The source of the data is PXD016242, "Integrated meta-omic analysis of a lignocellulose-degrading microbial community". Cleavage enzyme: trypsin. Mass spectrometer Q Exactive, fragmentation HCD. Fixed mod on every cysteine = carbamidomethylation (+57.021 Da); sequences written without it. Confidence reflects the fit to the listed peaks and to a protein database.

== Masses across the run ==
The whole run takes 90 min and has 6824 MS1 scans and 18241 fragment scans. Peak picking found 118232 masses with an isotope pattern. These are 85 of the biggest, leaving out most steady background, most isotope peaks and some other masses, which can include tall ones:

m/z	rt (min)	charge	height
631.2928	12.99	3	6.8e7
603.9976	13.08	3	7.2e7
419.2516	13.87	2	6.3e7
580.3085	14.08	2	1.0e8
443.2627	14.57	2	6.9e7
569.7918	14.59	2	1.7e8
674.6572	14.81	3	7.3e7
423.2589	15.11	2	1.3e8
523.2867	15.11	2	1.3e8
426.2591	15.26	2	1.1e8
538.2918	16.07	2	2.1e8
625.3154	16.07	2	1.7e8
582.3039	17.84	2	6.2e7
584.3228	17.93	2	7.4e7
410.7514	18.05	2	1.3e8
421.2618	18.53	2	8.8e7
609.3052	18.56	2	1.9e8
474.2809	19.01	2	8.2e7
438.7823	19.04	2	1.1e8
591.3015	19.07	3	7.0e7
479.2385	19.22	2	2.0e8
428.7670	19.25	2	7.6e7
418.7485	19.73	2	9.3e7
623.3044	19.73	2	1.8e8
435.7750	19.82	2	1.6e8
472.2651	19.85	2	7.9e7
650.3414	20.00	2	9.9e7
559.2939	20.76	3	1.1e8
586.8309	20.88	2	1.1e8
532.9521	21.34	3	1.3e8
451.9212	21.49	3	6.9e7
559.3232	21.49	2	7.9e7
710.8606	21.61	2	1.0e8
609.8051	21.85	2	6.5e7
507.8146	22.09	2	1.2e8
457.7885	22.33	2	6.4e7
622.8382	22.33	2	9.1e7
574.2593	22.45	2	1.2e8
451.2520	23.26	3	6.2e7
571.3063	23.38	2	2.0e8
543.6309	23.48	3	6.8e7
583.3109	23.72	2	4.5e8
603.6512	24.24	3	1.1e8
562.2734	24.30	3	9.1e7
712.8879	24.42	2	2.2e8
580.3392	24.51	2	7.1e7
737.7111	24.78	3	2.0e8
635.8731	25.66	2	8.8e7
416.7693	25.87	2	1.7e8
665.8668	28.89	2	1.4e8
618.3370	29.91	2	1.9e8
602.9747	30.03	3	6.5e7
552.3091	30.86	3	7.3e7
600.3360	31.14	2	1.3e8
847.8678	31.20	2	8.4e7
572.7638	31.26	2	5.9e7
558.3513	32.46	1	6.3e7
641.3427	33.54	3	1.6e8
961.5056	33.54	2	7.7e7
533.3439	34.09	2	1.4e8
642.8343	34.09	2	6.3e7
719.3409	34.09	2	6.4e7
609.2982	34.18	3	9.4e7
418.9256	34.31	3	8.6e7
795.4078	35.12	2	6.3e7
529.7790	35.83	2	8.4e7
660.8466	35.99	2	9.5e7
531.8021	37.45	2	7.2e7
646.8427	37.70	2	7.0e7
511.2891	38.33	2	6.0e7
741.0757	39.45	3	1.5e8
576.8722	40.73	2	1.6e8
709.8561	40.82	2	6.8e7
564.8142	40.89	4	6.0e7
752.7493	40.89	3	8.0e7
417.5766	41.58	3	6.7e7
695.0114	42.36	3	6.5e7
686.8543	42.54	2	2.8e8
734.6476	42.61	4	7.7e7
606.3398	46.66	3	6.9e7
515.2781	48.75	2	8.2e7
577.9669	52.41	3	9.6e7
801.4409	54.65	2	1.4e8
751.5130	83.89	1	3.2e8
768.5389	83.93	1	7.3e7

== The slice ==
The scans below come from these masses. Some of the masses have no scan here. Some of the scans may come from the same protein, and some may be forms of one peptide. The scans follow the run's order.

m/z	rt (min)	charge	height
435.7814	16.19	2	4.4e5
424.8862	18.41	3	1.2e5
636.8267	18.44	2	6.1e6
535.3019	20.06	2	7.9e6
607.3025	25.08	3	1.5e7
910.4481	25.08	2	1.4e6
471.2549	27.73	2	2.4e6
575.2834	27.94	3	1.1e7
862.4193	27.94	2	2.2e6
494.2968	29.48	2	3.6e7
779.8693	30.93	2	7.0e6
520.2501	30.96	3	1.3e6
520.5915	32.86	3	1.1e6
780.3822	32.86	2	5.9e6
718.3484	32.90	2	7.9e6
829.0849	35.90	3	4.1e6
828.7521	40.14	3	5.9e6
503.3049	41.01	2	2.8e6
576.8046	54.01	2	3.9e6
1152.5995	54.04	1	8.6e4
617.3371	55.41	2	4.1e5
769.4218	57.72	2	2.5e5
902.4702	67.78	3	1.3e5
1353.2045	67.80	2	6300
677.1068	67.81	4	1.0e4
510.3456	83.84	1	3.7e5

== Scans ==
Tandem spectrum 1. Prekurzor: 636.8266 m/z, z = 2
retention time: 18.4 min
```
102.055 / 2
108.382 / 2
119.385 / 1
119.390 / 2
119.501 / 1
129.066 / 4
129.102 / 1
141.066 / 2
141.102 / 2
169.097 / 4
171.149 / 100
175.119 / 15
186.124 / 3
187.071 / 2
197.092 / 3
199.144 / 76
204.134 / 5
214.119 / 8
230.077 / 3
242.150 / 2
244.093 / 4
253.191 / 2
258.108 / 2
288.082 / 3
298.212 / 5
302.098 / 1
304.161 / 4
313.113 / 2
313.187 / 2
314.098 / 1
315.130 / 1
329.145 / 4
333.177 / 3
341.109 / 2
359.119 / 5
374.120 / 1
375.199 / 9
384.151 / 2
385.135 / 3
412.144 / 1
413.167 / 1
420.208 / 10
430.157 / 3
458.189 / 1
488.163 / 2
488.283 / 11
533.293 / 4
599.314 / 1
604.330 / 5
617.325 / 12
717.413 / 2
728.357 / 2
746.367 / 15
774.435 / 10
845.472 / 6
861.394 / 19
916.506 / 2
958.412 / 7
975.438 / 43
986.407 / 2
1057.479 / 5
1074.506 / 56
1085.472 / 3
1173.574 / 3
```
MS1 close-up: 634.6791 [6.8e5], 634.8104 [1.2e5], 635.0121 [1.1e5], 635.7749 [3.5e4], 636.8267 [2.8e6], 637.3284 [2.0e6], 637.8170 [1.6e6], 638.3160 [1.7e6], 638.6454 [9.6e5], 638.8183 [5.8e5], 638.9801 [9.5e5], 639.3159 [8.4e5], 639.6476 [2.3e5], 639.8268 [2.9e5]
Top candidate: VVVNDEELAER [99%]
Explained peaks: y1+ at 175.119 | y2+ at 304.161 | y3+ at 375.199 | y4+ at 488.283 | y5+ at 617.325 | y6+ at 746.367 | y7+ at 861.394 | y8+ at 975.438 | y9+ at 1074.506 | y10+ at 1173.574 | b2+ at 199.144 | b3+ at 298.212 | y5-H2O+ at 599.314 | y6-H2O+ at 728.357 | y8-NH3+ at 958.412 | y9-NH3+ at 1057.479 | a2+ at 171.149 | VN-CO internal at 186.124 | VN internal at 214.119 | ND internal at 230.077 | VVN internal at 313.187 | VND internal at 329.145 | NDE-H2O internal at 341.109 | NDE internal at 359.119 | DEE internal at 374.120 | VNDE internal at 458.189 | NDEE internal at 488.163 | immonium E at 102.055

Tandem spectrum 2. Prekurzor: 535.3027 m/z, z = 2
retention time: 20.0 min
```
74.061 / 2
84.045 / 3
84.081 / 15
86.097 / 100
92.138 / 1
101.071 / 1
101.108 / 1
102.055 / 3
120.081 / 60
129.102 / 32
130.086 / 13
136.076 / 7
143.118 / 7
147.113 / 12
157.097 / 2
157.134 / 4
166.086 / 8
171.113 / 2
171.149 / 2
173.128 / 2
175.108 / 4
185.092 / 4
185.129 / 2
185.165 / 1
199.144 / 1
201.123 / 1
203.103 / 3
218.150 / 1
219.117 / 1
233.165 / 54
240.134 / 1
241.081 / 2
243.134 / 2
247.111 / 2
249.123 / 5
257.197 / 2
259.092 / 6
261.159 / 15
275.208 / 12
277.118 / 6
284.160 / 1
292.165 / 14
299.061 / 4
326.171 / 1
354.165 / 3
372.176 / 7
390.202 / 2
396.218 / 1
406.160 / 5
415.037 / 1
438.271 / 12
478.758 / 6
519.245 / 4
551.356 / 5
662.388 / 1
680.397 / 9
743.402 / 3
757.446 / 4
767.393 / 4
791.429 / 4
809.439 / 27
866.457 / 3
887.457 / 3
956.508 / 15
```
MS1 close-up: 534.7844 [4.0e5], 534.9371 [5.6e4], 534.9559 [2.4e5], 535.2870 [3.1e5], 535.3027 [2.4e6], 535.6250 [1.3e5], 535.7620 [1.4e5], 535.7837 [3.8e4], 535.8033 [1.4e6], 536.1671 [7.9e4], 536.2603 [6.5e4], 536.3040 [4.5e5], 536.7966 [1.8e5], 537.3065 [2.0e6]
Top candidate: LFEEIYKK [99%]
Explained peaks: y1+ at 147.113 | y2+ at 275.208 | y3+ at 438.271 | y4+ at 551.356 | y5+ at 680.397 | y6+ at 809.439 | y7+ at 956.508 | y7++ at 478.758 | b2+ at 261.159 | b3+ at 390.202 | b4+ at 519.245 | y1-H2O+ at 129.102 | y1-NH3+ at 130.086 | y2-H2O+ at 257.197 | y5-H2O+ at 662.388 | y6-H2O+ at 791.429 | y6-H2O++ at 396.218 | a2+ at 233.165 | EE-H2O internal at 241.081 | EI internal at 243.134 | FE-CO internal at 249.123 | EE internal at 259.092 | FE internal at 277.118 | YK internal at 292.165 | EEI-H2O internal at 354.165 | EEI internal at 372.176 | FEE internal at 406.160 | immonium E-H2O at 84.045 | immonium K-NH3 at 84.081 | immonium L/I at 86.097 | immonium K at 101.108 | immonium E at 102.055 | immonium F at 120.081 | immonium Y at 136.076

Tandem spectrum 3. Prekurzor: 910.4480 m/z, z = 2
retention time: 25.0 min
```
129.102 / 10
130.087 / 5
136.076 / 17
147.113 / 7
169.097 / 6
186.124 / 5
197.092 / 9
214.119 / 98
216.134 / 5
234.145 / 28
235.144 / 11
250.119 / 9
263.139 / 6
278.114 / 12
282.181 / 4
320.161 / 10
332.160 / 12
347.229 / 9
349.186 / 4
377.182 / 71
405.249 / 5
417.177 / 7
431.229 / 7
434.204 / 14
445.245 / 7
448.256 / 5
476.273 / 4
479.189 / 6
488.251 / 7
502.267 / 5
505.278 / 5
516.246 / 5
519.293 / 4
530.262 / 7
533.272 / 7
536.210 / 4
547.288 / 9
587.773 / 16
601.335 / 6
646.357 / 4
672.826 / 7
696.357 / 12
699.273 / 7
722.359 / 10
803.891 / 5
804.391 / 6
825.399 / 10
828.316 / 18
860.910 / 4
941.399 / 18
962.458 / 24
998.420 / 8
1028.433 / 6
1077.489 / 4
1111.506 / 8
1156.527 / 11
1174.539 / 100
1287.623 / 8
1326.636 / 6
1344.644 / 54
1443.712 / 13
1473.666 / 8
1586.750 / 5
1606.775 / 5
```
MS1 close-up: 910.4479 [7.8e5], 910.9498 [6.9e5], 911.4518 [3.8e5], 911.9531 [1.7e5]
Top candidate: VNYVGLPDHEGYEISK [99%]
Explained peaks: y1+ at 147.113 | y2+ at 234.145 | y3+ at 347.229 | y4+ at 476.273 | y6+ at 696.357 | y7+ at 825.399 | y8+ at 962.458 | y9+ at 1077.489 | y10+ at 1174.539 | y10++ at 587.773 | y11+ at 1287.623 | y13+ at 1443.712 | y13++ at 722.359 | y14+ at 1606.775 | y14++ at 803.891 | y15++ at 860.910 | b2+ at 214.119 | b3+ at 377.182 | b5+ at 533.272 | b6+ at 646.357 | b13+ at 1473.666 | b14+ at 1586.750 | y1-H2O+ at 129.102 | y1-NH3+ at 130.087 | y2-H2O+ at 216.134 | y10-H2O+ at 1156.527 | b2-NH3+ at 197.092 | b5-NH3+ at 516.246 | a2+ at 186.124 | a3+ at 349.186 | a5+ at 505.278 | YV-CO internal at 235.144 | NY-CO internal at 250.119 | YV internal at 263.139 | NY internal at 278.114 | YVG internal at 320.161 | NYVG internal at 434.204 | PDHE internal at 479.189 | PDHEG internal at 536.210 | PDHEGY internal at 699.273 | immonium Y at 136.076 | y14++ iso1 at 804.391

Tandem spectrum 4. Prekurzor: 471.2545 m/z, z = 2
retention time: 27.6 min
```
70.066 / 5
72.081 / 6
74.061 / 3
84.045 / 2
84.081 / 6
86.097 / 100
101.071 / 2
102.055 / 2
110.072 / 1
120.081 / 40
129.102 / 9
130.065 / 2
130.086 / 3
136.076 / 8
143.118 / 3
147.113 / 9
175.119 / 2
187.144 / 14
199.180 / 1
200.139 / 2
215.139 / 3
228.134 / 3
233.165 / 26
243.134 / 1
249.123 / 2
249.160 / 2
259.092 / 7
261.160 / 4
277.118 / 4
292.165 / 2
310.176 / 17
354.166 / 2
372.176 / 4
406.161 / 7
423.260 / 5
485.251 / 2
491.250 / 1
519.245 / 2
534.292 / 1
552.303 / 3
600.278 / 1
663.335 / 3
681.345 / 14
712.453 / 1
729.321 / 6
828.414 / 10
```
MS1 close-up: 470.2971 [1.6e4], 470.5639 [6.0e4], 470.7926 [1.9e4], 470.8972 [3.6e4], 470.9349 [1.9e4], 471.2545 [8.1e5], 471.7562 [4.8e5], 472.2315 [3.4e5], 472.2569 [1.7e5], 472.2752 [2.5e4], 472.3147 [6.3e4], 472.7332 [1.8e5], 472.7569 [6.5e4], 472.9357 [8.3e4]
Relative to scan 2, this peptide measures about 128.10 Da lighter. Recurring here: scan 2's b2+, b4+ and y1+. Shifted by that mass: scan 2's y3+ to 310.176 (y2+ here), y4+ to 423.260 (y3+ here), y5+ to 552.303 (y4+ here), y6+ to 681.345 (y5+ here), y7+ to 828.414 (y6+ here).
Top candidate: LFEEIYK [99%]
Explained peaks: y1+ at 147.113 | y2+ at 310.176 | y3+ at 423.260 | y4+ at 552.303 | y5+ at 681.345 | y6+ at 828.414 | b2+ at 261.160 | b4+ at 519.245 | y1-H2O+ at 129.102 | y1-NH3+ at 130.086 | y2-H2O+ at 292.165 | y4-H2O+ at 534.292 | y5-H2O+ at 663.335 | a2+ at 233.165 | a4+ at 491.250 | EI-CO internal at 215.139 | EI internal at 243.134 | FE-CO internal at 249.123 | EE internal at 259.092 | FE internal at 277.118 | EEI-H2O internal at 354.166 | EEI internal at 372.176 | FEE internal at 406.161 | immonium E-H2O at 84.045 | immonium K-NH3 at 84.081 | immonium L/I at 86.097 | immonium E at 102.055 | immonium F at 120.081 | immonium Y at 136.076

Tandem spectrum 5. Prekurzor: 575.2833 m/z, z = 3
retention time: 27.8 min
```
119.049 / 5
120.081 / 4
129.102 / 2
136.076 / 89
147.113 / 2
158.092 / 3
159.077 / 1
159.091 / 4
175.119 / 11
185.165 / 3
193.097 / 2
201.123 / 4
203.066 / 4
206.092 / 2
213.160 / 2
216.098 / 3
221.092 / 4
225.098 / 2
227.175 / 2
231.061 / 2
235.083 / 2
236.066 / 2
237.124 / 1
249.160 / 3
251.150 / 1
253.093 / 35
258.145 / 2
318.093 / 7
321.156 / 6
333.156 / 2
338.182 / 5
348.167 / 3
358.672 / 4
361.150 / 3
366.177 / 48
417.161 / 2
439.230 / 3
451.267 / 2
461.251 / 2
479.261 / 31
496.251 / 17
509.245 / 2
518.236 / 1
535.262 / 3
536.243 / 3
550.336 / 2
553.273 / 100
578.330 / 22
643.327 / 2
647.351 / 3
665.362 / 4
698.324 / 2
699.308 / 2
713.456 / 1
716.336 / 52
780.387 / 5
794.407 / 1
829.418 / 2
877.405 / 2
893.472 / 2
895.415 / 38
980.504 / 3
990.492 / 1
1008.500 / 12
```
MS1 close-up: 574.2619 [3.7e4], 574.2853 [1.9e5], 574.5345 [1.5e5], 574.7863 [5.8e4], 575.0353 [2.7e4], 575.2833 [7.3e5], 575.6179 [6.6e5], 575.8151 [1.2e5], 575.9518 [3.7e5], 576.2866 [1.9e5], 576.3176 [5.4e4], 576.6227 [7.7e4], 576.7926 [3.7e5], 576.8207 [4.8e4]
Top candidate: DHIIVSDDLYGGTYR [99%]
Explained peaks: y1+ at 175.119 | y2+ at 338.182 | y3+ at 439.230 | y4+ at 496.251 | y5+ at 553.273 | y6+ at 716.336 | y6++ at 358.672 | y7+ at 829.418 | b2+ at 253.093 | b3+ at 366.177 | b4+ at 479.261 | b5+ at 578.330 | b6+ at 665.362 | b7+ at 780.387 | b8+ at 895.415 | b9+ at 1008.500 | y1-NH3+ at 158.092 | y2-NH3+ at 321.156 | y5-H2O+ at 535.262 | y5-NH3+ at 536.243 | y6-H2O+ at 698.324 | y6-NH3+ at 699.308 | b2-H2O+ at 235.083 | b3-H2O+ at 348.167 | b4-H2O+ at 461.251 | b6-H2O+ at 647.351 | b8-H2O+ at 877.405 | b9-H2O+ at 990.492 | a2+ at 225.098 | a4+ at 451.267 | a5+ at 550.336 | a9+ at 980.504 | GT internal at 159.077 | IV-CO internal at 185.165 | YG-CO internal at 193.097 | SD internal at 203.066 | IV internal at 213.160 | GGT internal at 216.098 | YG internal at 221.092 | II internal at 227.175 | DD internal at 231.061 | HI internal at 251.150 | SDD internal at 318.093 | VSDD internal at 417.161 | immonium Y at 136.076

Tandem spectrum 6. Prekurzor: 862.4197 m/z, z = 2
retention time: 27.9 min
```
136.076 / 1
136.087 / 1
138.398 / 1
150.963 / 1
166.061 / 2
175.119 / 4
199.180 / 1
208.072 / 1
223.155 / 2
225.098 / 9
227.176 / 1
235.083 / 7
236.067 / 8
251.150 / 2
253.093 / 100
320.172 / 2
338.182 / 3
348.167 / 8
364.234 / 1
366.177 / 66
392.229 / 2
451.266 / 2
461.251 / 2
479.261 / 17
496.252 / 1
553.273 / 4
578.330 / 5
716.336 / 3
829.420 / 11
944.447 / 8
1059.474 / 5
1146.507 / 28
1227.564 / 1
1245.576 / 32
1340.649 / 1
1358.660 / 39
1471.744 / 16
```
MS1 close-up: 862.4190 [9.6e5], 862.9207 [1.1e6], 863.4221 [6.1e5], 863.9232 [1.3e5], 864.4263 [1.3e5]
The same neutral mass as scan 5, at another charge and at about the same time. Recurring here: that scan's b4+, b5+, y1+, y2+, y4+, y5+, y6+ and y7+.
Top candidate: DHIIVSDDLYGGTYR [99%]
Explained peaks: y1+ at 175.119 | y2+ at 338.182 | y4+ at 496.252 | y5+ at 553.273 | y6+ at 716.336 | y7+ at 829.420 | y8+ at 944.447 | y9+ at 1059.474 | y10+ at 1146.507 | y11+ at 1245.576 | y12+ at 1358.660 | y13+ at 1471.744 | b2+ at 253.093 | b3+ at 366.177 | b4+ at 479.261 | b5+ at 578.330 | y2-H2O+ at 320.172 | y11-H2O+ at 1227.564 | y12-H2O+ at 1340.649 | b2-H2O+ at 235.083 | b3-H2O+ at 348.167 | b4-H2O+ at 461.251 | a2+ at 225.098 | a4+ at 451.266 | II-CO internal at 199.180 | HI-CO internal at 223.155 | II internal at 227.176 | HI internal at 251.150 | HII internal at 364.234 | immonium Y at 136.076

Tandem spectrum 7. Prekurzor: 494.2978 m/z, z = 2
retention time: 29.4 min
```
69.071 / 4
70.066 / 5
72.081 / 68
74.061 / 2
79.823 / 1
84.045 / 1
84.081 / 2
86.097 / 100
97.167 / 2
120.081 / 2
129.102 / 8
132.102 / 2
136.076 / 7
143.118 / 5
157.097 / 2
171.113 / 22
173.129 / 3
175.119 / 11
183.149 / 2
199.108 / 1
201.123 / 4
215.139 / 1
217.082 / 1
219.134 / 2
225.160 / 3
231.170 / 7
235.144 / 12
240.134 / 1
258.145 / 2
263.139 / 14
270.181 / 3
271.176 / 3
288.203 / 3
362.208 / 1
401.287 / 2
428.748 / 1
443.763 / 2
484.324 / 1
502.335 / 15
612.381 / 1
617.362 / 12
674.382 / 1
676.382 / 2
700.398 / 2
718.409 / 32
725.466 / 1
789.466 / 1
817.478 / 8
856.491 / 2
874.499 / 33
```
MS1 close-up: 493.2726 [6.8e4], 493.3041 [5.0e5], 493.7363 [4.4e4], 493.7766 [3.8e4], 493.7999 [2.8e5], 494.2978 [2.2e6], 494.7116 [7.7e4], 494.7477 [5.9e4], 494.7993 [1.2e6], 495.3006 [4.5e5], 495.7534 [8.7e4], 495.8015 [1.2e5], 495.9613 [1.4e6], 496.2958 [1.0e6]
Top candidate: IGVTDTLLR [99%]
Explained peaks: y1+ at 175.119 | y2+ at 288.203 | y3+ at 401.287 | y4+ at 502.335 | y5+ at 617.362 | y6+ at 718.409 | y7+ at 817.478 | y8+ at 874.499 | b2+ at 171.113 | b3+ at 270.181 | y2-NH3+ at 271.176 | y4-H2O+ at 484.324 | y8-H2O+ at 856.491 | y8-H2O++ at 428.748 | a2+ at 143.118 | GV-CO internal at 129.102 | GV internal at 157.097 | VT-CO internal at 173.129 | VT internal at 201.123 | TL internal at 215.139 | TD internal at 217.082 | GVT-H2O internal at 240.134 | GVT internal at 258.145 | immonium V at 72.081 | immonium T at 74.061 | immonium L/I at 86.097

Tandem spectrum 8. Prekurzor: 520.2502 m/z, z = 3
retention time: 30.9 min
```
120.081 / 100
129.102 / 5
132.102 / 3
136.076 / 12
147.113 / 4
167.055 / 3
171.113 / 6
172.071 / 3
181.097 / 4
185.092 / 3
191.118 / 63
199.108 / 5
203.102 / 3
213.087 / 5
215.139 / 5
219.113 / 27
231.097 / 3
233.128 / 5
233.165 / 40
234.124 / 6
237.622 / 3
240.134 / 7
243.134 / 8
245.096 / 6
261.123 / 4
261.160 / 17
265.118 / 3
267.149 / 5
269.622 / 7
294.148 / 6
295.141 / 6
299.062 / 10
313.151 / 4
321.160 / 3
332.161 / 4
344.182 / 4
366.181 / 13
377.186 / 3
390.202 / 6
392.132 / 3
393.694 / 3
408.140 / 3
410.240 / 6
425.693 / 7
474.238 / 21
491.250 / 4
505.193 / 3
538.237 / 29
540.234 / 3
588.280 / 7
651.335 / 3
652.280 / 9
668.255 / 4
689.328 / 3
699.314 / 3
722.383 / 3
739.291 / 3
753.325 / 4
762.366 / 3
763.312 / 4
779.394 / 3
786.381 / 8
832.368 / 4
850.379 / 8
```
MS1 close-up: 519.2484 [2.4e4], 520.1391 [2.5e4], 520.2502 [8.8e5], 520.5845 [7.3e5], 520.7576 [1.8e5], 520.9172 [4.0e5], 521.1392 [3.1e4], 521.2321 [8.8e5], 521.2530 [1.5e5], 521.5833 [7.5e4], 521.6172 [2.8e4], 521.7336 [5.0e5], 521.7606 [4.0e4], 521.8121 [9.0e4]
Top candidate: AFFIETPTNPM[Oxidation]M[Oxidation]K [99%]
Explained peaks: y1+ at 147.113 | y2+ at 294.148 | y4+ at 538.237 | y4++ at 269.622 | y5+ at 652.280 | y6+ at 753.325 | y7+ at 850.379 | y7++ at 425.693 | b2+ at 219.113 | b3+ at 366.181 | y1-H2O+ at 129.102 | y3-CH4SO+ at 377.186 | y4-CH4SO+ at 474.238 | y4-CH4SO++ at 237.622 | y6-CH4SO+ at 689.328 | y7-CH4SO+ at 786.381 | y7-H2O+ at 832.368 | y7-CH4SO++ at 393.694 | y10-H2O++ at 588.280 | a2+ at 191.118 | TP-CO internal at 171.113 | TP-H2O internal at 181.097 | TP internal at 199.108 | ET-CO internal at 203.102 | ET-H2O internal at 213.087 | IE-CO internal at 215.139 | ET internal at 231.097 | FI-CO internal at 233.165 | IE internal at 243.134 | PM[Oxidation] internal at 245.096 | FI internal at 261.160 | PTN-H2O internal at 295.141 | PTN internal at 313.151 | IET internal at 344.182 | FIE internal at 390.202 | PM[Oxidation]M[Oxidation] internal at 392.132 | FIET internal at 491.250 | immonium F at 120.081

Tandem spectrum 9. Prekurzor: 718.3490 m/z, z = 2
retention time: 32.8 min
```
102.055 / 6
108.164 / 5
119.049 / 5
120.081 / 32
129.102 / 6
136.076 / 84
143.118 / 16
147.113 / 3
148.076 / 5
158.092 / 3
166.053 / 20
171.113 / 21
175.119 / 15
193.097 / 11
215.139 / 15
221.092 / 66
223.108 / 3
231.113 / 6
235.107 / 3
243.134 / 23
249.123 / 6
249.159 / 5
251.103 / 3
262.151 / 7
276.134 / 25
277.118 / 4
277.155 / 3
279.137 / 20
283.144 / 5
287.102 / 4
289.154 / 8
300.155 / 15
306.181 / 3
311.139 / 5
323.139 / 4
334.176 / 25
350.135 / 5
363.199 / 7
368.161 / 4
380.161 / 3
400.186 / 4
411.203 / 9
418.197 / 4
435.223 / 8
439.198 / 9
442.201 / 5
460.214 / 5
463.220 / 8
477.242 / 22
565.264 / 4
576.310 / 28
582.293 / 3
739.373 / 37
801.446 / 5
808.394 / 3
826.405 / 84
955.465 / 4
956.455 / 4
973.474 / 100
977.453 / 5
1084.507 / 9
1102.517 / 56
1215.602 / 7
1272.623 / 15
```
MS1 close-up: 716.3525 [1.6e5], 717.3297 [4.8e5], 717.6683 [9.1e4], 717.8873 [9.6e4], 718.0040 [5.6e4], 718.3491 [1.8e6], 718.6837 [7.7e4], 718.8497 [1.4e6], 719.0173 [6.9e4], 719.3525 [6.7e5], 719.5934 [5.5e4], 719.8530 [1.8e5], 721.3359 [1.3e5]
Top candidate: YGLEFSYVNTSR [99%]
Explained peaks: y1+ at 175.119 | y2+ at 262.151 | y3+ at 363.199 | y4+ at 477.242 | y5+ at 576.310 | y6+ at 739.373 | y7+ at 826.405 | y8+ at 973.474 | y9+ at 1102.517 | y10+ at 1215.602 | y11+ at 1272.623 | b2+ at 221.092 | b3+ at 334.176 | b4+ at 463.220 | y1-NH3+ at 158.092 | y4-NH3+ at 460.214 | y7-H2O+ at 808.394 | y8-H2O+ at 955.465 | y8-NH3+ at 956.455 | y9-H2O+ at 1084.507 | a2+ at 193.097 | a3+ at 306.181 | a4+ at 435.223 | GL-CO internal at 143.118 | GL internal at 171.113 | LE-CO internal at 215.139 | SY-CO internal at 223.108 | FS internal at 235.107 | LE internal at 243.134 | EF-CO internal at 249.123 | SY internal at 251.103 | EF internal at 277.118 | GLE internal at 300.155 | immonium E at 102.055 | immonium F at 120.081 | immonium Y at 136.076

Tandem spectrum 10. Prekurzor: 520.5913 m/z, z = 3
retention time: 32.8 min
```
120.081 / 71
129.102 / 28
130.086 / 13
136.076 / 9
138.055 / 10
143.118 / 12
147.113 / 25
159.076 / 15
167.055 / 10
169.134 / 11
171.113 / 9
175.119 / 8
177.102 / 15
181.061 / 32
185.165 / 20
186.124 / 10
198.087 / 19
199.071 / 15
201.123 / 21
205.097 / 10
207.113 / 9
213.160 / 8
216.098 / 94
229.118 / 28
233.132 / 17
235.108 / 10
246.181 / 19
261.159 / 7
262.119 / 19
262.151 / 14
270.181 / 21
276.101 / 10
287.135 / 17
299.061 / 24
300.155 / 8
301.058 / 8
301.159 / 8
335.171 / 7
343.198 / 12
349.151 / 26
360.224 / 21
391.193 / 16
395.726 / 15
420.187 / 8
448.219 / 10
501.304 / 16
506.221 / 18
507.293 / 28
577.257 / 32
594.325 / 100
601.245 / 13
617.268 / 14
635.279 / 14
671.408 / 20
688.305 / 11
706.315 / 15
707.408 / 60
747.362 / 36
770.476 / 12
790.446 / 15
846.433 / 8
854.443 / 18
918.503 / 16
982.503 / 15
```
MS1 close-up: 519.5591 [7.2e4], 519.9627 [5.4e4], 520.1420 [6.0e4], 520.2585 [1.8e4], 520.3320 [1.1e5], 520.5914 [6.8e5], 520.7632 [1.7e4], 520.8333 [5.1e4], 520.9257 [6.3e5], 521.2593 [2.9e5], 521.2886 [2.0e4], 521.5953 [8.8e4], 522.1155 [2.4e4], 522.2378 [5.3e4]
Top candidate: SQASGFGAM[Oxidation]ISFNVK [99%]
Explained peaks: y1+ at 147.113 | y2+ at 246.181 | y3+ at 360.224 | y4+ at 507.293 | y5+ at 594.325 | y6+ at 707.408 | y7+ at 854.443 | y9+ at 982.503 | b2+ at 216.098 | b3+ at 287.135 | b7+ at 635.279 | b8+ at 706.315 | y1-H2O+ at 129.102 | y1-NH3+ at 130.086 | y3-NH3+ at 343.198 | y7-CH4SO+ at 790.446 | y9-CH4SO+ at 918.503 | b2-H2O+ at 198.087 | b2-NH3+ at 199.071 | b7-H2O+ at 617.268 | b8-H2O+ at 688.305 | AS internal at 159.076 | GF-CO internal at 177.102 | IS internal at 201.123 | GF internal at 205.097 | SF-CO internal at 207.113 | SF internal at 235.108 | FN internal at 262.119 | GAM[Oxidation] internal at 276.101 | SFN internal at 349.151 | SFNV internal at 448.219 | immonium F at 120.081

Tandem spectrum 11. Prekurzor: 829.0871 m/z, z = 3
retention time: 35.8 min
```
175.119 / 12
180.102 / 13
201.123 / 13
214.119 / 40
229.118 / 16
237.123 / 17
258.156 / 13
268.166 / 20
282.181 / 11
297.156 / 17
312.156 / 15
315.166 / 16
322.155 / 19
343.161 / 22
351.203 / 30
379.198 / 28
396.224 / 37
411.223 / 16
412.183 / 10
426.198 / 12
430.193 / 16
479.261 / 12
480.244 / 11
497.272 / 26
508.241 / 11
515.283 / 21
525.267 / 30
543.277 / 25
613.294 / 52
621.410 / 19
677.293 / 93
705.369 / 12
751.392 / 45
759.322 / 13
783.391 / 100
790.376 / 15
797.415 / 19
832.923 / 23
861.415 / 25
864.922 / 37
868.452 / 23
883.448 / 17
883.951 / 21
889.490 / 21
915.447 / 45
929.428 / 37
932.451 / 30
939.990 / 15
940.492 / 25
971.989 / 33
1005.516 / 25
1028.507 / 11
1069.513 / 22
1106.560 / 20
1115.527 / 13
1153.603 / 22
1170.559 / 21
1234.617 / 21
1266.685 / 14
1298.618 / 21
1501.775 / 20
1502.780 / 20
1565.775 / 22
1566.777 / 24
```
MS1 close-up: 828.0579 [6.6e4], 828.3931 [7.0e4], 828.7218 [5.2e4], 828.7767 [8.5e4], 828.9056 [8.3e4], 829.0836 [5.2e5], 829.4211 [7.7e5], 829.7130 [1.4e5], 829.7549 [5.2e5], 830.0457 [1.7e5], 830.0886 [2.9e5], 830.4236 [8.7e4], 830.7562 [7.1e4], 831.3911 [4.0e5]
Top candidate: GGVESLITYPAVQTHAAIPEEM[Oxidation]R [99%]
Explained peaks: y1+ at 175.119 | y2+ at 322.155 | y5+ at 677.293 | y6+ at 790.376 | y7+ at 861.415 | y8+ at 932.451 | y9+ at 1069.513 | y10+ at 1170.559 | y11+ at 1298.618 | y14+ at 1565.775 | y14++ at 783.391 | y15++ at 864.922 | y16++ at 915.447 | y17++ at 971.989 | b3+ at 214.119 | b4+ at 343.161 | b5+ at 430.193 | b6+ at 543.277 | y2-CH4SO+ at 258.156 | y5-CH4SO+ at 613.294 | y7-CH4SO+ at 797.415 | y8-CH4SO+ at 868.452 | y9-CH4SO+ at 1005.516 | y10-CH4SO+ at 1106.560 | y11-CH4SO+ at 1234.617 | y14-CH4SO+ at 1501.775 | y14-CH4SO++ at 751.392 | y15-CH4SO++ at 832.923 | y16-CH4SO++ at 883.448 | y17-CH4SO++ at 939.990 | b5-H2O+ at 412.183 | b6-H2O+ at 525.267 | a4+ at 315.166 | a6+ at 515.283 | SL internal at 201.123 | VE internal at 229.118 | PAV internal at 268.166 | AIP internal at 282.181 | PAVQ internal at 396.224 | AIPE internal at 411.223 | PAVQT internal at 497.272 | y16-CH4SO++ iso1 at 883.951 | y17-CH4SO++ iso1 at 940.492 | y14-CH4SO+ iso1 at 1502.780 | y14+ iso1 at 1566.777

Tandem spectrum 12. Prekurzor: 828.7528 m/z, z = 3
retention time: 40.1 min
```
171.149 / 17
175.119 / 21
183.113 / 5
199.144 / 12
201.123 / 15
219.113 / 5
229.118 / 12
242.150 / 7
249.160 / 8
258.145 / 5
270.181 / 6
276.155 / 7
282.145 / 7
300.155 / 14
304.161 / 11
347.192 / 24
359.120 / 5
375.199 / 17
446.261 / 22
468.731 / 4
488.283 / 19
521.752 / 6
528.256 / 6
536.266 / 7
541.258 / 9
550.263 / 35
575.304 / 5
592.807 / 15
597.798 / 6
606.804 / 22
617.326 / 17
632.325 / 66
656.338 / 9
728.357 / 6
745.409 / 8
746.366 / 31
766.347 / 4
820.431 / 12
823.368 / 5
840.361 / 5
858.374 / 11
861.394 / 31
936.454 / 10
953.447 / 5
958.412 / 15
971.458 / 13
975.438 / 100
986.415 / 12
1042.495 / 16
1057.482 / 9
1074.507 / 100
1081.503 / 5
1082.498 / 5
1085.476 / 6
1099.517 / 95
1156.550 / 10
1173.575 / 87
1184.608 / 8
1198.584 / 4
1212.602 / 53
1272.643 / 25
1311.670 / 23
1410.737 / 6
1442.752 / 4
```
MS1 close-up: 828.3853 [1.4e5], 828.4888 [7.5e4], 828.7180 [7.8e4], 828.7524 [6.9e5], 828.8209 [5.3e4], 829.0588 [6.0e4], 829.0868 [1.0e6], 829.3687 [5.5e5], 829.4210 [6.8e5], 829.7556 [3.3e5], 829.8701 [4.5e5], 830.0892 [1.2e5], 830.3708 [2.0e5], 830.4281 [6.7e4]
Compared with scan 1, this peptide measures about 1211.60 Da heavier. Shared peaks include scan 1's y3+, y4+, y5+, y6+, y7+, y8+, y9+ and y10+. Moved by the same mass: that scan's b2+ to 1410.737 (b14+ here).
Top candidate: YLGGHNDTLAGLVVVNDEELAER [99%]
Explained peaks: y1+ at 175.119 | y2+ at 304.161 | y3+ at 375.199 | y4+ at 488.283 | y5+ at 617.326 | y6+ at 746.366 | y7+ at 861.394 | y8+ at 975.438 | y9+ at 1074.507 | y10+ at 1173.575 | y11+ at 1272.643 | y13+ at 1442.752 | b5+ at 528.256 | b8+ at 858.374 | b9+ at 971.458 | b10+ at 1042.495 | b10++ at 521.752 | b11+ at 1099.517 | b11++ at 550.263 | b12+ at 1212.602 | b12++ at 606.804 | b13+ at 1311.670 | b13++ at 656.338 | b14+ at 1410.737 | y6-H2O+ at 728.357 | y8-NH3+ at 958.412 | y9-NH3+ at 1057.482 | y10-NH3+ at 1156.550 | b8-H2O+ at 840.361 | b9-H2O+ at 953.447 | b11-H2O+ at 1081.503 | b11-NH3+ at 1082.498 | b11-H2O++ at 541.258 | b12-H2O++ at 597.798 | a2+ at 249.160 | a12+ at 1184.608 | VV-CO internal at 171.149 | VV internal at 199.144 | LAG internal at 242.150 | GLV internal at 270.181 | NDE internal at 359.120

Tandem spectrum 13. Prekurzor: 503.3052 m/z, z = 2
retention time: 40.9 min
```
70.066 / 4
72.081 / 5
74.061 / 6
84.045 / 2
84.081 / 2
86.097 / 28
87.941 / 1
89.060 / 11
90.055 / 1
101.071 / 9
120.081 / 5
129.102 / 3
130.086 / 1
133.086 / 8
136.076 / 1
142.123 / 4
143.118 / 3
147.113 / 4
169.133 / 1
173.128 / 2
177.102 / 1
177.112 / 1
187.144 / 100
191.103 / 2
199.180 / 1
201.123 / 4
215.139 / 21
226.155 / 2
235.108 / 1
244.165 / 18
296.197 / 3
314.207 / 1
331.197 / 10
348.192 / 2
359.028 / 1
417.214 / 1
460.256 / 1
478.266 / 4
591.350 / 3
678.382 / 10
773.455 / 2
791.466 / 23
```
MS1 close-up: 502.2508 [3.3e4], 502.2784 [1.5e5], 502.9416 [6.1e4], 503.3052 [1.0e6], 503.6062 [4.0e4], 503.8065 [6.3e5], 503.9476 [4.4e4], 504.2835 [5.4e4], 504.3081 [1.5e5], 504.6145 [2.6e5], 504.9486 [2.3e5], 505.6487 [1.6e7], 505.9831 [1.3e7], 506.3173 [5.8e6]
Top candidate: TILSLFSPK [99%]
Explained peaks: y1+ at 147.113 | y2+ at 244.165 | y3+ at 331.197 | y4+ at 478.266 | y5+ at 591.350 | y6+ at 678.382 | y7+ at 791.466 | b2+ at 215.139 | y1-H2O+ at 129.102 | y1-NH3+ at 130.086 | y2-H2O+ at 226.155 | y4-H2O+ at 460.256 | y7-H2O+ at 773.455 | a1+ at 74.061 | a2+ at 187.144 | LS-CO internal at 173.128 | LS internal at 201.123 | FS internal at 235.108 | ILS-H2O internal at 296.197 | ILS internal at 314.207 | SLF internal at 348.192 | immonium P at 70.066 | immonium K-NH3 at 84.081 | immonium L/I at 86.097 | immonium F at 120.081

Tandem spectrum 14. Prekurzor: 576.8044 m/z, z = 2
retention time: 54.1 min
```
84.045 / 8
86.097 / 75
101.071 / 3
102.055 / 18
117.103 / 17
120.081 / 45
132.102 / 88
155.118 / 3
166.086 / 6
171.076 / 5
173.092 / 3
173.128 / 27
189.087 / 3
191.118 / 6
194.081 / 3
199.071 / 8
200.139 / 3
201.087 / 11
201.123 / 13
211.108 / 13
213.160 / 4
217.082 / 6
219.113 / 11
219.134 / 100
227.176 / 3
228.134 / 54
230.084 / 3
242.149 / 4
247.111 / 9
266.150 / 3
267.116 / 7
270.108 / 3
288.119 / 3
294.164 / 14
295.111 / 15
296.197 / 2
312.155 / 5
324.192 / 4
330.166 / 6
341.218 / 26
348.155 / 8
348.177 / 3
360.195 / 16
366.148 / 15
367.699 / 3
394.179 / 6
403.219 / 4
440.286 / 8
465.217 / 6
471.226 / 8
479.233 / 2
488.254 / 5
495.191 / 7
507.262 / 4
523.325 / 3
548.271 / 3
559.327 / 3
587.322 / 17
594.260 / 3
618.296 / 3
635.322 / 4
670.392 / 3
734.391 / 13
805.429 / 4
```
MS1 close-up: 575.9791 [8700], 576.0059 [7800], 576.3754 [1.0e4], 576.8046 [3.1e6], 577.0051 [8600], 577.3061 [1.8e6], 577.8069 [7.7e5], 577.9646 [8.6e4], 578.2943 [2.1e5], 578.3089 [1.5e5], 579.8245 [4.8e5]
Top candidate: VQLVM[Oxidation]FAESL [99%]
Explained peaks: y1+ at 132.102 | y2+ at 219.134 | y3+ at 348.177 | b2+ at 228.134 | b3+ at 341.218 | b4+ at 440.286 | b5+ at 587.322 | b6+ at 734.391 | b7+ at 805.429 | y2-H2O+ at 201.123 | y3-H2O+ at 330.166 | y5-H2O+ at 548.271 | b2-NH3+ at 211.108 | b3-NH3+ at 324.192 | b5-CH4SO+ at 523.325 | b6-CH4SO+ at 670.392 | a2+ at 200.139 | a5+ at 559.327 | AE-CO internal at 173.092 | ES-CO internal at 189.087 | FA-CO internal at 191.118 | ES-H2O internal at 199.071 | AE internal at 201.087 | LV internal at 213.160 | ES internal at 217.082 | FA internal at 219.113 | QL internal at 242.149 | VM[Oxidation] internal at 247.111 | M[Oxidation]F-CO internal at 267.116 | AES-H2O internal at 270.108 | AES internal at 288.119 | M[Oxidation]F internal at 295.111 | FAE internal at 348.155 | LVM[Oxidation] internal at 360.195 | M[Oxidation]FA internal at 366.148 | VM[Oxidation]F internal at 394.179 | VM[Oxidation]FA internal at 465.217 | QLVM[Oxidation] internal at 488.254 | M[Oxidation]FAE internal at 495.191 | LVM[Oxidation]F internal at 507.262 | immonium E-H2O at 84.045 | immonium L/I at 86.097 | immonium Q at 101.071 | immonium E at 102.055 | immonium F at 120.081

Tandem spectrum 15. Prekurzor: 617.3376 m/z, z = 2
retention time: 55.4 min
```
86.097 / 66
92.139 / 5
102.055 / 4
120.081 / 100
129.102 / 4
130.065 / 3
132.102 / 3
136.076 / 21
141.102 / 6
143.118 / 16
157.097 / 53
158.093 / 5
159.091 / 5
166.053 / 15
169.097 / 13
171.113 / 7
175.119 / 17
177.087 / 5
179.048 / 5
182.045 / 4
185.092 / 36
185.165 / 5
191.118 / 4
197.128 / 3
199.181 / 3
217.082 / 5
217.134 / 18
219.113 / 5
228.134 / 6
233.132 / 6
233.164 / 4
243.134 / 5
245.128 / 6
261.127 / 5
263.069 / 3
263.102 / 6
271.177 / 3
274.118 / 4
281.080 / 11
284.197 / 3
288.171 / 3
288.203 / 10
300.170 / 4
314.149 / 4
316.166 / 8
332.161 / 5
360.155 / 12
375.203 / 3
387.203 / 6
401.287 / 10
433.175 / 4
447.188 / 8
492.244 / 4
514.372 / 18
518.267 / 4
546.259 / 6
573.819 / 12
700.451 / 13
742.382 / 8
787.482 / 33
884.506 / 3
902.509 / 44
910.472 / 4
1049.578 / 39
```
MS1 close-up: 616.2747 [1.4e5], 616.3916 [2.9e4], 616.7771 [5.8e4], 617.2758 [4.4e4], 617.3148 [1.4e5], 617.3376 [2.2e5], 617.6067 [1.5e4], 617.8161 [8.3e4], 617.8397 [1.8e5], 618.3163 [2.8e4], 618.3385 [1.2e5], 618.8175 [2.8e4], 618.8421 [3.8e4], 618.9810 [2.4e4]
Top candidate: SPFDSWLILR [99%]
Explained peaks: y1+ at 175.119 | y2+ at 288.203 | y3+ at 401.287 | y4+ at 514.372 | y5+ at 700.451 | y6+ at 787.482 | y7+ at 902.509 | y8+ at 1049.578 | y9++ at 573.819 | b2+ at 185.092 | b3+ at 332.161 | b4+ at 447.188 | y1-NH3+ at 158.093 | y2-NH3+ at 271.177 | y7-H2O+ at 884.506 | b3-H2O+ at 314.149 | a2+ at 157.097 | PF-CO internal at 217.134 | PF internal at 245.128 | FD internal at 263.102 | SW internal at 274.118 | WL internal at 300.170 | PFD internal at 360.155 | SWL internal at 387.203 | immonium L/I at 86.097 | immonium F at 120.081 | immonium W at 159.091

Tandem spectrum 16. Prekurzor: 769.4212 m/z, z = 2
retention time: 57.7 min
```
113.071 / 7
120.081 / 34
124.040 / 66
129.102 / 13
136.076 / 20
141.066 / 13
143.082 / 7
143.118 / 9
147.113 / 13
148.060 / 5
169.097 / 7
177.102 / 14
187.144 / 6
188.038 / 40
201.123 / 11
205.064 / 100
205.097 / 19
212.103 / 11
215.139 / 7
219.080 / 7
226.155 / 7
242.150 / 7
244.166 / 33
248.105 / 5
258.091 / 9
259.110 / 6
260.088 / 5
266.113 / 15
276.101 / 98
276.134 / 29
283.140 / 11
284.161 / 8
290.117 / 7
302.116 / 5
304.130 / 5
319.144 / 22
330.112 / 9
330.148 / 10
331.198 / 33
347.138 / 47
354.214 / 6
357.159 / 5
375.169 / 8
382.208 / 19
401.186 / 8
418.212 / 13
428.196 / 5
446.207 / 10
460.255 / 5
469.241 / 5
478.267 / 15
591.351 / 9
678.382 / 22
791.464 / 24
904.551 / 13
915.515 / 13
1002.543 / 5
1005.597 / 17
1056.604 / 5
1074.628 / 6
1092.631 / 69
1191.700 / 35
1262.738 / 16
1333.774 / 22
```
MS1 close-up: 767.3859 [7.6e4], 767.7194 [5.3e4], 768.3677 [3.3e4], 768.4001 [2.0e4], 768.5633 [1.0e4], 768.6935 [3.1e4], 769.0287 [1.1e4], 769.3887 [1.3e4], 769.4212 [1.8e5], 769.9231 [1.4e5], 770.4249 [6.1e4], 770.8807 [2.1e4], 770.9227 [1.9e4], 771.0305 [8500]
Relative to scan 13, this peptide measures about 532.23 Da heavier. Recurring here: that scan's y1+, y2+, y3+, y4+, y5+, y6+ and y7+.
Top candidate: GM[Oxidation]AAVSTILSLFSPK [99%]
Explained peaks: y1+ at 147.113 | y2+ at 244.166 | y3+ at 331.198 | y4+ at 478.267 | y5+ at 591.351 | y6+ at 678.382 | y7+ at 791.464 | y8+ at 904.551 | y9+ at 1005.597 | y10+ at 1092.631 | y11+ at 1191.700 | y12+ at 1262.738 | y13+ at 1333.774 | b2+ at 205.064 | b3+ at 276.101 | b4+ at 347.138 | b5+ at 446.207 | y1-H2O+ at 129.102 | y2-H2O+ at 226.155 | y4-H2O+ at 460.255 | y10-H2O+ at 1074.628 | b2-CH4SO+ at 141.066 | b3-CH4SO+ at 212.103 | b3-H2O+ at 258.091 | b4-CH4SO+ at 283.140 | b5-CH4SO+ at 382.208 | b5-H2O+ at 428.196 | b6-CH4SO+ at 469.241 | a3+ at 248.105 | a4+ at 319.144 | a5+ at 418.212 | AA internal at 143.082 | TI-CO internal at 187.144 | LS internal at 201.123 | TI internal at 215.139 | M[Oxidation]A internal at 219.080 | AAV internal at 242.150 | M[Oxidation]AA internal at 290.117 | immonium F at 120.081

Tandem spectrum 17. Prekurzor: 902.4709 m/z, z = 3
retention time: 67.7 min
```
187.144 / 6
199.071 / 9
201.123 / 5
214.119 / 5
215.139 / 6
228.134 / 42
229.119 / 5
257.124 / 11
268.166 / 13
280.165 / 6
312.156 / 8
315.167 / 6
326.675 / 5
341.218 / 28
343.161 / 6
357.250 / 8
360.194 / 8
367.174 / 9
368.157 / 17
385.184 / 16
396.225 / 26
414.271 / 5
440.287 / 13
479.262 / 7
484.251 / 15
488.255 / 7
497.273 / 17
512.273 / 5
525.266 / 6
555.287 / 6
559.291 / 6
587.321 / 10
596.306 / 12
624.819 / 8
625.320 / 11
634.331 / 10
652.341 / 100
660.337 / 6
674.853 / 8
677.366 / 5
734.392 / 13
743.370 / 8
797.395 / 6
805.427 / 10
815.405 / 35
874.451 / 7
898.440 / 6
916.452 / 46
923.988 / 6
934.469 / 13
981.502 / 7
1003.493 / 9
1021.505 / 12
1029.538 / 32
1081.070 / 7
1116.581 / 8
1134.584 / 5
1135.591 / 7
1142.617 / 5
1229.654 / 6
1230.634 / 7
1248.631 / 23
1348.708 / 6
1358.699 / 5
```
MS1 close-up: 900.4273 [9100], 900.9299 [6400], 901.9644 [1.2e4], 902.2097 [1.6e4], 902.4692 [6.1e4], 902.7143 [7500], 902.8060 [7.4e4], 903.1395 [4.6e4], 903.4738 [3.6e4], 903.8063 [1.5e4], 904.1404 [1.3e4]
Against scan 14, this peptide measures about 1552.80 Da heavier. Shared peaks include scan 14's b2+, b3+, b4+, b5+, b6+ and b7+.
Top candidate: VQLVM[Oxidation]FAESLGGVESLITYPAVQTH [99%]
Explained peaks: y2+ at 257.124 | y3+ at 385.184 | y4+ at 484.251 | y5+ at 555.287 | y6+ at 652.341 | y6++ at 326.675 | y7+ at 815.405 | y8+ at 916.452 | y9+ at 1029.538 | y10+ at 1142.617 | y11+ at 1229.654 | y12+ at 1358.699 | b2+ at 228.134 | b3+ at 341.218 | b4+ at 440.287 | b5+ at 587.321 | b6+ at 734.392 | b7+ at 805.427 | b8+ at 934.469 | b9+ at 1021.505 | b10+ at 1134.584 | b12+ at 1248.631 | y3-H2O+ at 367.174 | y3-NH3+ at 368.157 | y6-H2O+ at 634.331 | y7-H2O+ at 797.395 | y8-H2O+ at 898.440 | b9-H2O+ at 1003.493 | b10-H2O+ at 1116.581 | IT-CO internal at 187.144 | SL internal at 201.123 | GGV internal at 214.119 | IT internal at 215.139 | VE internal at 229.119 | PAV internal at 268.166 | SLGG internal at 315.167 | GGVE internal at 343.161 | LVM[Oxidation] internal at 360.194 | PAVQ internal at 396.225 | QLVM[Oxidation] internal at 488.255 | PAVQT internal at 497.273 | b10+ iso1 at 1135.591

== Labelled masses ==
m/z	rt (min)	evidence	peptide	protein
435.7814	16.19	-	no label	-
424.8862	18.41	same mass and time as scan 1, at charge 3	VVVNDEELAER	Cys/Met metabolism pyridoxal-phosphate-dependent protein (A3DJ69)
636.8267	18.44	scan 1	VVVNDEELAER	Cys/Met metabolism pyridoxal-phosphate-dependent protein (A3DJ69)
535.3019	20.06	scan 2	LFEEIYKK	Cys/Met metabolism pyridoxal-phosphate-dependent protein (A3DJ69)
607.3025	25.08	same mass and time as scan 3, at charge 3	VNYVGLPDHEGYEISK	Cys/Met metabolism pyridoxal-phosphate-dependent protein (A3DJ69)
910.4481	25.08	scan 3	VNYVGLPDHEGYEISK	Cys/Met metabolism pyridoxal-phosphate-dependent protein (A3DJ69)
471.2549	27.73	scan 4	LFEEIYK	Cys/Met metabolism pyridoxal-phosphate-dependent protein (A3DJ69)
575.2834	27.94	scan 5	DHIIVSDDLYGGTYR	Cys/Met metabolism pyridoxal-phosphate-dependent protein (A3DJ69)
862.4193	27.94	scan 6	DHIIVSDDLYGGTYR	Cys/Met metabolism pyridoxal-phosphate-dependent protein (A3DJ69)
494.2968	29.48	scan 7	IGVTDTLLR	Cys/Met metabolism pyridoxal-phosphate-dependent protein (A3DJ69)
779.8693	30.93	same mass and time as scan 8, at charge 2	AFFIETPTNPM[Oxidation]M[Oxidation]K	Cys/Met metabolism pyridoxal-phosphate-dependent protein (A3DJ69)
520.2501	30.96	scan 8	AFFIETPTNPM[Oxidation]M[Oxidation]K	Cys/Met metabolism pyridoxal-phosphate-dependent protein (A3DJ69)
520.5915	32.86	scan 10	SQASGFGAM[Oxidation]ISFNVK	Cys/Met metabolism pyridoxal-phosphate-dependent protein (A3DJ69)
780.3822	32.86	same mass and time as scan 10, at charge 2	SQASGFGAM[Oxidation]ISFNVK	Cys/Met metabolism pyridoxal-phosphate-dependent protein (A3DJ69)
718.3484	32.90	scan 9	YGLEFSYVNTSR	Cys/Met metabolism pyridoxal-phosphate-dependent protein (A3DJ69)
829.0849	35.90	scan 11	GGVESLITYPAVQTHAAIPEEM[Oxidation]R	Cys/Met metabolism pyridoxal-phosphate-dependent protein (A3DJ69)
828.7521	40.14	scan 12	YLGGHNDTLAGLVVVNDEELAER	Cys/Met metabolism pyridoxal-phosphate-dependent protein (A3DJ69)
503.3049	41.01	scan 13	TILSLFSPK	Cys/Met metabolism pyridoxal-phosphate-dependent protein (A3DJ69)
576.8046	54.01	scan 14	VQLVM[Oxidation]FAESL	Cys/Met metabolism pyridoxal-phosphate-dependent protein (A3DJ69)
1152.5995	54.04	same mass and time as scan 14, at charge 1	VQLVM[Oxidation]FAESL	Cys/Met metabolism pyridoxal-phosphate-dependent protein (A3DJ69)
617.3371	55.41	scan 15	SPFDSWLILR	Cys/Met metabolism pyridoxal-phosphate-dependent protein (A3DJ69)
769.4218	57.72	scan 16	GM[Oxidation]AAVSTILSLFSPK	Cys/Met metabolism pyridoxal-phosphate-dependent protein (A3DJ69)
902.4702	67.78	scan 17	VQLVM[Oxidation]FAESLGGVESLITYPAVQTH	Cys/Met metabolism pyridoxal-phosphate-dependent protein (A3DJ69)
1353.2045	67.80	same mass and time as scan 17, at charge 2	VQLVM[Oxidation]FAESLGGVESLITYPAVQTH	Cys/Met metabolism pyridoxal-phosphate-dependent protein (A3DJ69)
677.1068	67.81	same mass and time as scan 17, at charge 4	VQLVM[Oxidation]FAESLGGVESLITYPAVQTH	Cys/Met metabolism pyridoxal-phosphate-dependent protein (A3DJ69)
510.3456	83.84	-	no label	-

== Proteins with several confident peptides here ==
- Scans 1, 2, 3, 4, 5, 6, 7, 8, 9, 10, 11, 12, 13, 14, 15, 16 and 17: 16 peptides of Cys/Met metabolism pyridoxal-phosphate-dependent protein (Cthe_2799, A3DJ69, Acetivibrio thermocellus). These scans cover residues 83-132, 146-158, 205-227, 240-249, 281-311, 323-355 and 358-366 of its 386 residues.